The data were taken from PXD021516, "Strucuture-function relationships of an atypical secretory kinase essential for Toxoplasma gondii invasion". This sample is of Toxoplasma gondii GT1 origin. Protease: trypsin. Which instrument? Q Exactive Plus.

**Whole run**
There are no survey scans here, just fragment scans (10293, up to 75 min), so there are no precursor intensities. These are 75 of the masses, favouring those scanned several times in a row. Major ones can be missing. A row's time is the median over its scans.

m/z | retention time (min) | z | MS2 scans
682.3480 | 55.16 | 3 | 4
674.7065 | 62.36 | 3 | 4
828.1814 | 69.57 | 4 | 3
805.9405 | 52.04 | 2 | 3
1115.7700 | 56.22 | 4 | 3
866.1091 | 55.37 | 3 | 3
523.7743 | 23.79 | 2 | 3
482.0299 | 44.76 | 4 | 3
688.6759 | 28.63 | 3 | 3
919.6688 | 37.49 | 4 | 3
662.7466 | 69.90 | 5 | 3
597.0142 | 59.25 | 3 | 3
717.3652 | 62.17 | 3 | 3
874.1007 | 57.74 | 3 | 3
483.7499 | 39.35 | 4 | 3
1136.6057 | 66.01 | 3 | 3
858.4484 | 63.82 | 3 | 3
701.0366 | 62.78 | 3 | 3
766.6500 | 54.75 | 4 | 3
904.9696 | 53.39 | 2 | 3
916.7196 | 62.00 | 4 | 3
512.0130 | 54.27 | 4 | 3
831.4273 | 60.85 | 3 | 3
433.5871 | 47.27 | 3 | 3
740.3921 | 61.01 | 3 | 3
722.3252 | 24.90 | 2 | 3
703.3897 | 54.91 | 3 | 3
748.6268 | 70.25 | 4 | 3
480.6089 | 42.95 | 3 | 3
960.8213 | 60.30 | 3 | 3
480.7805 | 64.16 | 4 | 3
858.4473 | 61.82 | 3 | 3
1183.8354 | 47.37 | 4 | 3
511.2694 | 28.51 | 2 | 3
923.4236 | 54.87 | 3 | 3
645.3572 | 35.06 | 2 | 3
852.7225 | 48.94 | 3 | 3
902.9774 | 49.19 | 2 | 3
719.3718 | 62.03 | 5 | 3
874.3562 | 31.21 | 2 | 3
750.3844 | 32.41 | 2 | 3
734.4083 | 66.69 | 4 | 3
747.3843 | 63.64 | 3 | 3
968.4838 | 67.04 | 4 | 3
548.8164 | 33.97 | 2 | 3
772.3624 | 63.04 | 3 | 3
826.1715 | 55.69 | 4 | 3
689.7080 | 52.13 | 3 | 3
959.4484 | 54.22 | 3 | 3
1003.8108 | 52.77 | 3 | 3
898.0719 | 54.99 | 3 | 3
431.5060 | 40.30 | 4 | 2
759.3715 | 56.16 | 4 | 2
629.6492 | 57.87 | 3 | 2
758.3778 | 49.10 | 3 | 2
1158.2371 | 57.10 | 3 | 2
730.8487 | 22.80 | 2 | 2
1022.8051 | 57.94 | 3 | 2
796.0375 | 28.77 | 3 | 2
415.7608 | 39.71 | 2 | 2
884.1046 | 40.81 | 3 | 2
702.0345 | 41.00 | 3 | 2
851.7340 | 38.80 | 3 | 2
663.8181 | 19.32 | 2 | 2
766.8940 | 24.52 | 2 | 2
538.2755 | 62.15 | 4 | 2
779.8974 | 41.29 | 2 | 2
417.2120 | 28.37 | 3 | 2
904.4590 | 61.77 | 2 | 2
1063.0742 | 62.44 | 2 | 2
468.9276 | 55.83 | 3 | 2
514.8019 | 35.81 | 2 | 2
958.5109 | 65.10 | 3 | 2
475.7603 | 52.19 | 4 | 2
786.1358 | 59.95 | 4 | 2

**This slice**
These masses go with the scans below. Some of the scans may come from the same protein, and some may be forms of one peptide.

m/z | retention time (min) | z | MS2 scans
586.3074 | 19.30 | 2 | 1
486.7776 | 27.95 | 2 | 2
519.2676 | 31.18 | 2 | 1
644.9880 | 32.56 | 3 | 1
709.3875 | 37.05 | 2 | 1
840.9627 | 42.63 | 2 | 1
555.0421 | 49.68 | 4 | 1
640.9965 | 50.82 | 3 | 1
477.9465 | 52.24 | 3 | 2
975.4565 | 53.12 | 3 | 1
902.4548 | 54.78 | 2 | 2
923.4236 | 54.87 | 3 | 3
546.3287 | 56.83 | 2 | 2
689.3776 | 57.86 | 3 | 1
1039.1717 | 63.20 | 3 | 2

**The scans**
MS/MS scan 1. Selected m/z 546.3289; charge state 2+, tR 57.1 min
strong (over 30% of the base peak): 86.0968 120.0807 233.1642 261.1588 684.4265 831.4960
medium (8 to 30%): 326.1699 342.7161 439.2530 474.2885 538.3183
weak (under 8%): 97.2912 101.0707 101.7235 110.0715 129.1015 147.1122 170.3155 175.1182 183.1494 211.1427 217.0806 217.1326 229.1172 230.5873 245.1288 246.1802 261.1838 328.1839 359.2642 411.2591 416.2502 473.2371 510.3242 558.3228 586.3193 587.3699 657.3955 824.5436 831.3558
Potential peptides:
* FIFPIDLVK, probability 99%
Labelled peaks: imm L/I 86.0968; imm F 120.0807; y1-H2O 129.1015; y1 147.1122; int(PI-CO) 183.1494; int(PI) 211.1427; int(FP-CO) 217.1326; int(ID) 229.1172; a2 233.1642; int(FP) 245.1288; y2 246.1802; b2 261.1588; int(PID) 326.1699; int(DLV) 328.1839; y6²⁺ 342.7161; y3 359.2642; y7²⁺ 416.2502; int(PIDL) 439.2530; int(FPID) 473.2371; y4 474.2885; int(PIDLV) 538.3183; y5 587.3699; y6 684.4265; y7 831.4960

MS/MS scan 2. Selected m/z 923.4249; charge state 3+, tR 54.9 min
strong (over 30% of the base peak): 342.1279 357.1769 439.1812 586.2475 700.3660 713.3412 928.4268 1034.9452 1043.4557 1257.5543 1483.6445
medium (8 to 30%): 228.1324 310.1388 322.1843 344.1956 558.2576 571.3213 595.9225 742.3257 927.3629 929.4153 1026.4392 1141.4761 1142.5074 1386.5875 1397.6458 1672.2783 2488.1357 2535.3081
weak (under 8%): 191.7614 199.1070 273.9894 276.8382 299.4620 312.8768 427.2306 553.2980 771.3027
Potential peptides:
* VQEPVFPPDEFPEDVDTNPMYFR, probability 99%
Labelled peaks: b2 228.1324; int(PPD) 310.1388; y2 322.1843; int(PDE) 342.1279; int(PVF) 344.1956; b3 357.1769; int(PPDE) 439.1812; b5 553.2980; int(PPDEF) 586.2475; b6 700.3660; y5 713.3412; y12²⁺ 742.3257; y7 928.4268; y8-NH3 1026.4392; y17²⁺ 1034.9452; y8 1043.4557; y9 1142.5074; y10 1257.5543; y11 1386.5875; y12 1483.6445

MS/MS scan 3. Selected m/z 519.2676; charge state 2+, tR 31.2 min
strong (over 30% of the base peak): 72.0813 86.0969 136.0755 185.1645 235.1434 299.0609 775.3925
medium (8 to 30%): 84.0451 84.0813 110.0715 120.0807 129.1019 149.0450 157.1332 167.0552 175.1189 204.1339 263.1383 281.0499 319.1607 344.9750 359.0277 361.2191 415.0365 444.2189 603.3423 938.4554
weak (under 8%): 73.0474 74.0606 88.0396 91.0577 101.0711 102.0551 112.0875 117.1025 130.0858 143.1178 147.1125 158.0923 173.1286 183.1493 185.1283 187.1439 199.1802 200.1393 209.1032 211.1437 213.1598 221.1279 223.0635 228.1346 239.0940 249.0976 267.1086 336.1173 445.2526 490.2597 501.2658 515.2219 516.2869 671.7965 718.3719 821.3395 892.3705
Potential peptides:
* VYGDLESVR, probability 99%
Labelled peaks: imm V 72.0813; imm E-H2O 84.0451; imm L/I 86.0969; imm D 88.0396; imm E 102.0551; imm R-NH3 112.0875; imm Y 136.0755; y1-NH3 158.0923; y1 175.1189; a2 235.1434; b2 263.1383; int(YGD) 336.1173; y3 361.2191; y4 490.2597; y5 603.3423; y6 718.3719; y7 775.3925; y8 938.4554

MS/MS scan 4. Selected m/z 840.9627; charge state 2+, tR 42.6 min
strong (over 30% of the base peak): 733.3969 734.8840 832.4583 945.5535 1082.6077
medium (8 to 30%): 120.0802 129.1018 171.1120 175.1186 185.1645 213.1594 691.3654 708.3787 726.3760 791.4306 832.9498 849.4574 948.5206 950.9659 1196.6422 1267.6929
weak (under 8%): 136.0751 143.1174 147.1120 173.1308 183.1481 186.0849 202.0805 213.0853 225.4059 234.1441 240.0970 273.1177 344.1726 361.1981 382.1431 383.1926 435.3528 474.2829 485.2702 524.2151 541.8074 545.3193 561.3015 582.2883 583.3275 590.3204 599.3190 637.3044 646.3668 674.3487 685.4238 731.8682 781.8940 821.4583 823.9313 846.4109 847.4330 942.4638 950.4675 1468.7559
Potential peptides:
* VLSNANHLVSTALWR, probability 99%
Labelled peaks: y1 175.1186; a2 185.1645; int(NA) 186.0849; int(SN) 202.0805; b2 213.1594; int(SNA) 273.1177; y2-NH3 344.1726; y2 361.1981; y3 474.2829; b5 485.2702; y9²⁺ 541.8074; y4 545.3193; b6-NH3 582.2883; y10-NH3²⁺ 590.3204; b6 599.3190; y5 646.3668; y12²⁺ 691.3654; y13-NH3²⁺ 726.3760; y6 733.3969; y13²⁺ 734.8840; y14²⁺ 791.4306; a8 821.4583; y7 832.4583; b8 849.4574; y8 945.5535; b9 948.5206; y9 1082.6077; y10 1196.6422; y11 1267.6929; y13 1468.7559

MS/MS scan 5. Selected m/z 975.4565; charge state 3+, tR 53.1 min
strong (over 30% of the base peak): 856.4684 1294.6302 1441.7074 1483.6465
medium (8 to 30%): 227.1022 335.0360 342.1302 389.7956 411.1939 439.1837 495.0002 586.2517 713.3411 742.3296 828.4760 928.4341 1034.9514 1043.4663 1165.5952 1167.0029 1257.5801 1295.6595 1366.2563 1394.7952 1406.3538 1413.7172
Compared with scan 2, this peptide measures about 156.09 Da heavier. Recurring here: scan 2's y5, y7, y8, y10, y12, y12²⁺ and y17²⁺. Moved by the same mass: that scan's b6 to 856.4684 (b7 here).
Potential peptides:
* RVQEPVFPPDEFPEDVDTNPMYFR, probability 90%
Labelled peaks: int(EP) 227.1022; int(PDE) 342.1302; int(PPDE) 439.1837; int(PPDEF) 586.2517; y5 713.3411; y12²⁺ 742.3296; a7 828.4760; b7 856.4684; y7 928.4341; y17²⁺ 1034.9514; y8 1043.4663; b10 1165.5952; y10 1257.5801; b11 1294.6302; a12 1413.7172; b12 1441.7074; y12 1483.6465

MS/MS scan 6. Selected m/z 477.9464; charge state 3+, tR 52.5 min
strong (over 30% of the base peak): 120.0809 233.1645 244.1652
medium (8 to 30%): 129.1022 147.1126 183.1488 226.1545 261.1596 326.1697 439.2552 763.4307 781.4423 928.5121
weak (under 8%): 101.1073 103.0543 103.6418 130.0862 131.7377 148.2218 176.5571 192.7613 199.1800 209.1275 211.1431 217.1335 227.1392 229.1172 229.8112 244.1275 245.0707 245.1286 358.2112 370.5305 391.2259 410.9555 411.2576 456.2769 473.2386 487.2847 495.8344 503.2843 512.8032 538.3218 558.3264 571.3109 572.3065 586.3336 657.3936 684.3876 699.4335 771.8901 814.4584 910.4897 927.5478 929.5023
Relative to scan 1, the neutral mass is about 340.17 Da heavier. Shared peaks include scan 1's b2 and y1. Shifted by that mass, divided by the ion's charge: that scan's y3 to 699.4335 (y6 here), y4 to 814.4584 (y7 here), y5 to 927.5478 (y8 here), y6²⁺ to 512.8032 (y9²⁺ here), y7²⁺ to 586.3336 (y10²⁺ here).
Potential peptides:
* FIFPIDLVKDPK, probability 99%
Labelled peaks: imm K 101.1073; imm F 120.0809; y1-H2O 129.1022; y1-NH3 130.0862; y1 147.1126; int(PI-CO) 183.1488; int(PI) 211.1431; int(FP-CO) 217.1335; y2-H2O 226.1545; y2-NH3 227.1392; int(ID) 229.1172; a2 233.1645; int(KD) 244.1275; y2 244.1652; int(FP) 245.1286; b2 261.1596; int(PID) 326.1697; int(IFP) 358.2112; y10³⁺ 391.2259; int(PIDL) 439.2552; int(DLVK) 456.2769; int(FPID) 473.2386; y4 487.2847; y9²⁺ 512.8032; int(PIDLV) 538.3218; y10²⁺ 586.3336; y6 699.4335; y7 814.4584; y8 927.5478

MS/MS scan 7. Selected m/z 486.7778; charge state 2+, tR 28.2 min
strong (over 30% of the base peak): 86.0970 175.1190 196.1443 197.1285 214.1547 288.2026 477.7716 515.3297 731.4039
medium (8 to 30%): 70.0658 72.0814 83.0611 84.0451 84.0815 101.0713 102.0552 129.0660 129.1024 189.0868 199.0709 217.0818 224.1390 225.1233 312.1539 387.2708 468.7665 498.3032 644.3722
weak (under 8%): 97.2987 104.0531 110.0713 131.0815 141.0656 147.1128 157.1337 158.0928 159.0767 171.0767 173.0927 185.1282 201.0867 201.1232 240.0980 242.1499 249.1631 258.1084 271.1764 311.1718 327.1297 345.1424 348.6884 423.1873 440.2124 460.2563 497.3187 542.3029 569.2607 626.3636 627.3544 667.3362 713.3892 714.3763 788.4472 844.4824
Potential peptides:
* QLSEQVLR, probability 99%
Labelled peaks: imm V 72.0814; imm E-H2O 84.0451; imm L/I 86.0970; a1 101.0713; imm E 102.0552; y1-NH3 158.0928; y1 175.1190; int(SE-CO) 189.0868; int(SE-H2O) 199.0709; int(LS) 201.1232; a2 214.1547; int(SE) 217.0818; b2-H2O 224.1390; b2-NH3 225.1233; int(EQ-H2O) 240.0980; b2 242.1499; int(EQ) 258.1084; y2-NH3 271.1764; y2 288.2026; b3-H2O 311.1718; b3-NH3 312.1539; int(SEQ-H2O) 327.1297; int(SEQ) 345.1424; y3 387.2708; b4-H2O 440.2124; prec-H2O²⁺ 477.7716; y4-H2O 497.3187; y4-NH3 498.3032; y4 515.3297; b5-NH3 569.2607; y5-H2O 626.3636; y5 644.3722; b6-H2O 667.3362; y6-H2O 713.3892; y6-NH3 714.3763; y6 731.4039; y7 844.4824

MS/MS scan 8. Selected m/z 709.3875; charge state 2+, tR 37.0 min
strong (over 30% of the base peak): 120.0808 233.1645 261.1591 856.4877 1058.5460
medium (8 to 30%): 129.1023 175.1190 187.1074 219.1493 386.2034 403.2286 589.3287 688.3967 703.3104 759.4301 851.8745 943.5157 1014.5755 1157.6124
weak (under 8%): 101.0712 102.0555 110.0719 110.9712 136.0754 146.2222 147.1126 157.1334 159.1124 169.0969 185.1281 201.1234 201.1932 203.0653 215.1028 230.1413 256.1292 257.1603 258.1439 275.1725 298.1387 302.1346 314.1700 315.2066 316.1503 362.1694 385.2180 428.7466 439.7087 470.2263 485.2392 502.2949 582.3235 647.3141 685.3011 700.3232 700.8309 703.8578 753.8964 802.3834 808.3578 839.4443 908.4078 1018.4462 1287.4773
Potential peptides:
* LFVDSPAVSVQQK, probability 99%
Labelled peaks: imm Q 101.0712; imm F 120.0808; y1-H2O 129.1023; y1 147.1126; int(VS-CO) 159.1124; int(PA) 169.0969; int(VS) 187.1074; int(DS) 203.0653; int(VD) 215.1028; a2 233.1645; int(SPA) 256.1292; y2-H2O 257.1603; y2-NH3 258.1439; b2 261.1591; y2 275.1725; int(VDS) 302.1346; int(FVD) 362.1694; y3-H2O 385.2180; y3-NH3 386.2034; y3 403.2286; y8²⁺ 428.7466; y4 502.2949; int(PAVSVQ) 582.3235; y5 589.3287; y6 688.3967; y7 759.4301; y8 856.4877; y9 943.5157; y10 1058.5460; y11 1157.6124

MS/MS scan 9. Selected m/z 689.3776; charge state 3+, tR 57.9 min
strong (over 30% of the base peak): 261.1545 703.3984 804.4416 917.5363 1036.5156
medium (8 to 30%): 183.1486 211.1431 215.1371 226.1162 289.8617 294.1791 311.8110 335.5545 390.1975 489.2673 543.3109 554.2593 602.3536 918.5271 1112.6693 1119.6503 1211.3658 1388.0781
Potential peptides:
* YKFDPLTGNLLTTLVENK, probability 99%
Labelled peaks: int(PL-CO) 183.1486; int(PL) 211.1431; int(LT) 215.1371; y2 261.1545; y3 390.1975; y4 489.2673; b4 554.2593; y5 602.3536; y6 703.3984; y7 804.4416; y8 917.5363; b9 1036.5156

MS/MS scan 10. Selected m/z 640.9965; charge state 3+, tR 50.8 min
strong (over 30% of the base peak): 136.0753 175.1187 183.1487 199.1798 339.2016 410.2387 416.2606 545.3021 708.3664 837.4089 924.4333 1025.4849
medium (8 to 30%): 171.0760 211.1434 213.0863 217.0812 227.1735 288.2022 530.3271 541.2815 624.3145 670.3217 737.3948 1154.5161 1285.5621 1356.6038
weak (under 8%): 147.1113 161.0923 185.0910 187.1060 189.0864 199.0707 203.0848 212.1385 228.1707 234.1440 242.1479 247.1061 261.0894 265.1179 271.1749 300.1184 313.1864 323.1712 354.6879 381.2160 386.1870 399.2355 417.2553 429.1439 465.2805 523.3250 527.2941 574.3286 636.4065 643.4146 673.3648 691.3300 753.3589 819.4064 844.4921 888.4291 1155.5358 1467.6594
Potential peptides:
* LLPLQAMETSEYEQLR, probability 99%
Labelled peaks: imm Y 136.0753; int(TS-CO) 161.0923; int(TS-H2O) 171.0760; y1 175.1187; int(LP-CO) 183.1487; int(TS) 189.0864; int(SE-H2O) 199.0707; a2 199.1798; int(AM) 203.0848; int(LP) 211.1434; int(SE) 217.0812; b2 227.1735; int(LQ) 242.1479; int(ME) 261.0894; y2-NH3 271.1749; y2 288.2022; int(LQA) 313.1864; int(PLQ) 339.2016; y5²⁺ 354.6879; y3-NH3 399.2355; int(PLQA) 410.2387; y3 416.2606; y4-H2O 527.2941; int(PLQAM) 541.2815; y4 545.3021; b6 636.4065; int(PLQAME) 670.3217; y5-NH3 691.3300; y5 708.3664; y6-H2O 819.4064; y6 837.4089; y7 924.4333; y8 1025.4849; y9 1154.5161; y10 1285.5621; y11 1356.6038

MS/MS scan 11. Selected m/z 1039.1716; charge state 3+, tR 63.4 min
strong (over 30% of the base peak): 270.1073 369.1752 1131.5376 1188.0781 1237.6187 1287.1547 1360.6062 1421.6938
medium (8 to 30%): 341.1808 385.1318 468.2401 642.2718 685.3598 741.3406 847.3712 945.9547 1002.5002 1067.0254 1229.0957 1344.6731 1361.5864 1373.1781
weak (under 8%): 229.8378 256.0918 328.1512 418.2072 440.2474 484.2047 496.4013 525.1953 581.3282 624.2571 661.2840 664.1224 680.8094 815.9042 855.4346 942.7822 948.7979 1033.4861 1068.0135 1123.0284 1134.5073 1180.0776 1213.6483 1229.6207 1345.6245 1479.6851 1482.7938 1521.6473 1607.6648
Potential peptides:
* GTDPGDVVIEELFNRIPETSVWNENER, probability 99%
Labelled peaks: b3-H2O 256.0918; int(DPG) 270.1073; int(PET) 328.1512; int(PGDV) 369.1752; int(DPGD) 385.1318; y3 418.2072; b6-H2O 525.1953; int(PGDVVI) 581.3282; b7-H2O 624.2571; b7 642.2718; y5 661.2840; y11²⁺ 680.8094; b8 741.3406; y6 847.3712; y15²⁺ 945.9547; y16²⁺ 1002.5002; y8 1033.4861; y17²⁺ 1067.0254; y18-NH3²⁺ 1123.0284; y18²⁺ 1131.5376; y9 1134.5073; y19²⁺ 1188.0781; y20-NH3²⁺ 1229.0957; y20²⁺ 1237.6187; y21²⁺ 1287.1547; y22²⁺ 1344.6731; y11 1360.6062; y23²⁺ 1373.1781; y24²⁺ 1421.6938

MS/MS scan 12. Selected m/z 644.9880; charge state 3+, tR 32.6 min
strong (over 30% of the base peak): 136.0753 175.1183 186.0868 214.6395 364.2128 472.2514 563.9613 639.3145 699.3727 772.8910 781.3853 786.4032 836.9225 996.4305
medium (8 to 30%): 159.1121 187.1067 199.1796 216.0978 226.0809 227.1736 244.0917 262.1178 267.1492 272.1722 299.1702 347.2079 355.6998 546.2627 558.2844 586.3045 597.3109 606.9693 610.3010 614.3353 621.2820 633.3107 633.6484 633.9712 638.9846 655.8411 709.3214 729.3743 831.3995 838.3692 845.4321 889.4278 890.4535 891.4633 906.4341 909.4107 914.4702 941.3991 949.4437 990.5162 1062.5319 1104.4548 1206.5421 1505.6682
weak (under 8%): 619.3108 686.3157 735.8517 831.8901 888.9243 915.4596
Potential peptides:
* NEQSFRVESELGERPR, probability 99%
Labelled peaks: y1 175.1183; y3²⁺ 214.6395; a2 216.0978; b2-H2O 226.0809; b2 244.0917; y2 272.1722; y6-NH3²⁺ 355.6998; y6²⁺ 364.2128; y8²⁺ 472.2514; y14³⁺ 563.9613; y10²⁺ 586.3045; y5-NH3 597.3109; y15³⁺ 606.9693; y5 614.3353; prec-H2O³⁺ 638.9846; prec-NH3³⁺ 639.3145; y11-NH3²⁺ 655.8411; y12-NH3²⁺ 729.3743; y13-NH3²⁺ 772.8910; b14²⁺ 831.3995; y14-NH3²⁺ 836.9225; y14²⁺ 845.4321; b10 1206.5421; b13 1505.6682

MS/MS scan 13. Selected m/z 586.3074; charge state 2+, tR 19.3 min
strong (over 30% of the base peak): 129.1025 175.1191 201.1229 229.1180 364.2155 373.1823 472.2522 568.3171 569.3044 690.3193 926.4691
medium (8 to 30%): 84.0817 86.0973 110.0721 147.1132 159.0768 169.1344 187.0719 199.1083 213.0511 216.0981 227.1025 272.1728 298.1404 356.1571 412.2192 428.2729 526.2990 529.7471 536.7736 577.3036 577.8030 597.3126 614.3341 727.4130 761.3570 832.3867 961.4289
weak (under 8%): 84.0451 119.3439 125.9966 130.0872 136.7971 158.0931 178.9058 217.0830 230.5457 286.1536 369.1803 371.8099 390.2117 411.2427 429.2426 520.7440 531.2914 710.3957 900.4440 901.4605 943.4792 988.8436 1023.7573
Against scan 12, this peptide measures about 761.34 Da lighter. Shared peaks include that scan's y1, y2, y5, y6²⁺ and y8²⁺.
Potential peptides:
* VESELGERPR, probability 99%
Labelled peaks: imm E-H2O 84.0451; imm L/I 86.0973; y1-NH3 158.0931; int(GE-CO) 159.0768; y1 175.1191; int(GE) 187.0719; a2 201.1229; int(ES) 217.0830; b2 229.1180; y2 272.1728; int(ER) 286.1536; b3-H2O 298.1404; y6²⁺ 364.2155; y3-NH3 411.2427; y3 428.2729; y8²⁺ 472.2522; y9²⁺ 536.7736; prec-H2O²⁺ 577.3036; prec-NH3²⁺ 577.8030; y5-NH3 597.3126; y5 614.3341; y6-NH3 710.3957; y6 727.4130; b8 900.4440; y8-NH3 926.4691

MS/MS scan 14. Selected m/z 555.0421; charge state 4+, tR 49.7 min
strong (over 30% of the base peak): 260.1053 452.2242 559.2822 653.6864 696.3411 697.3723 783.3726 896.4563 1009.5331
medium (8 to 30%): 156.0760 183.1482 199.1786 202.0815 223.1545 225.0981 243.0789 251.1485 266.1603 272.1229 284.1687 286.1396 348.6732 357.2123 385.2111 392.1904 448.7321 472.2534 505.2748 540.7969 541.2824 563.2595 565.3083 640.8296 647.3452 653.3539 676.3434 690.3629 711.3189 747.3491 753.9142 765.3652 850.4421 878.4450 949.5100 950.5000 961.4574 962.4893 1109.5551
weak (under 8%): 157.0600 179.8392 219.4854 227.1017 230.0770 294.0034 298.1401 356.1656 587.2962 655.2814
Potential peptides:
* MQSNLHILGDVLLSHSSTHK, probability 99%
Labelled peaks: int(SN) 202.0815; int(LH-CO) 223.1545; int(SH) 225.0981; b2-NH3 243.0789; int(LH) 251.1485; b2 260.1053; y2-H2O 266.1603; int(GDV) 272.1229; y2 284.1687; int(LGD) 286.1396; y6²⁺ 348.6732; b6²⁺ 356.1656; y7²⁺ 392.1904; y8²⁺ 448.7321; int(SNLH) 452.2242; y4 472.2534; y9²⁺ 505.2748; y5 559.2822; y12²⁺ 640.8296; y18³⁺ 653.3539; y18³⁺ iso1 653.6864; y6 696.3411; y13²⁺ 697.3723; b6 711.3189; y14²⁺ 753.9142; y7-H2O 765.3652; y7 783.3726; y8-H2O 878.4450; y8 896.4563; y9 1009.5331

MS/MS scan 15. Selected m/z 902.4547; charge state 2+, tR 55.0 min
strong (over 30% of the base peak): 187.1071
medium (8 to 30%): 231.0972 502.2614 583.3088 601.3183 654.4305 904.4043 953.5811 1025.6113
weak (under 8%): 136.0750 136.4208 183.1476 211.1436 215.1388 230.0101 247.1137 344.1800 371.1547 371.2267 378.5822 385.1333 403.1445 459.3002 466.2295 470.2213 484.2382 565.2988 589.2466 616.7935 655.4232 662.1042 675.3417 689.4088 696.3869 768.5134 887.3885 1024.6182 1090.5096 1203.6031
Potential peptides:
* TELSAVLPLYQTDGEPA, probability 90%
Labelled peaks: imm Y 136.0750; int(LP-CO) 183.1476; y2 187.1071; int(LP) 211.1436; b2 231.0972; b3 344.1800; int(LSAV) 371.2267; int(TDGE) 403.1445; b5-H2O 484.2382; int(PLYQ) 502.2614; b6-H2O 583.3088; y6 589.2466; b6 601.3183; b7-H2O 696.3869; y10 1090.5096

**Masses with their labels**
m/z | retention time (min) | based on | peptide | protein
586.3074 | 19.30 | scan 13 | VESELGERPR | Rhoptry protein ROP8 (A0A125YM50)
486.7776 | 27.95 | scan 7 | QLSEQVLR | Rhoptry protein ROP8 (A0A125YM50)
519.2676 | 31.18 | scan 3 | VYGDLESVR | ATP synthase F1, delta subunit protein (A0A125YKF8)
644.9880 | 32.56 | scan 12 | NEQSFRVESELGERPR | Rhoptry protein ROP8 (A0A125YM50)
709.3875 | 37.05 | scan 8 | LFVDSPAVSVQQK | ATP synthase F1, delta subunit protein (A0A125YKF8)
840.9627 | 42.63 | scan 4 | VLSNANHLVSTALWR | Rhoptry protein ROP8 (A0A125YM50)
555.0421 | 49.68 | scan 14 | MQSNLHILGDVLLSHSSTHK | Rhoptry protein ROP8 (A0A125YM50)
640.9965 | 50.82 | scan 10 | LLPLQAMETSEYEQLR | Rhoptry protein ROP8 (A0A125YM50)
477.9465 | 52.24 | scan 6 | FIFPIDLVKDPK | Rhoptry protein ROP8 (A0A125YM50)
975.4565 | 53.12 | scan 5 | RVQEPVFPPDEFPEDVDTNPMYFR | Rhoptry protein ROP8 (A0A125YM50)
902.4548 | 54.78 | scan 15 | TELSAVLPLYQTDGEPA | Rhoptry protein ROP8 (A0A125YM50)
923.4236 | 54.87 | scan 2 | VQEPVFPPDEFPEDVDTNPMYFR | Rhoptry protein ROP8 (A0A125YM50)
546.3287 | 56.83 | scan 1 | FIFPIDLVK | Rhoptry protein ROP8 (A0A125YM50)
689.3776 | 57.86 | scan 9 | YKFDPLTGNLLTTLVENK | ATP synthase F1, delta subunit protein (A0A125YKF8)
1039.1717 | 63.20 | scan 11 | GTDPGDVVIEELFNRIPETSVWNENER | Rhoptry protein ROP8 (A0A125YM50)

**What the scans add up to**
- Scans 1, 2, 4, 5, 6, 7, 10, 11, 12, 13, 14 and 15: 12 peptides of Rhoptry protein ROP8 (TGGT1_363030, A0A125YM50). These scans cover residues 170-251, 297-304, 323-334, 360-379 and 529-561 of its 561 residues.
- Scans 3, 8 and 9: 3 peptides of ATP synthase F1, delta subunit protein (TGGT1_284540, A0A125YKF8). These scans cover residues 96-104, 115-127 and 138-155 of its 252 residues.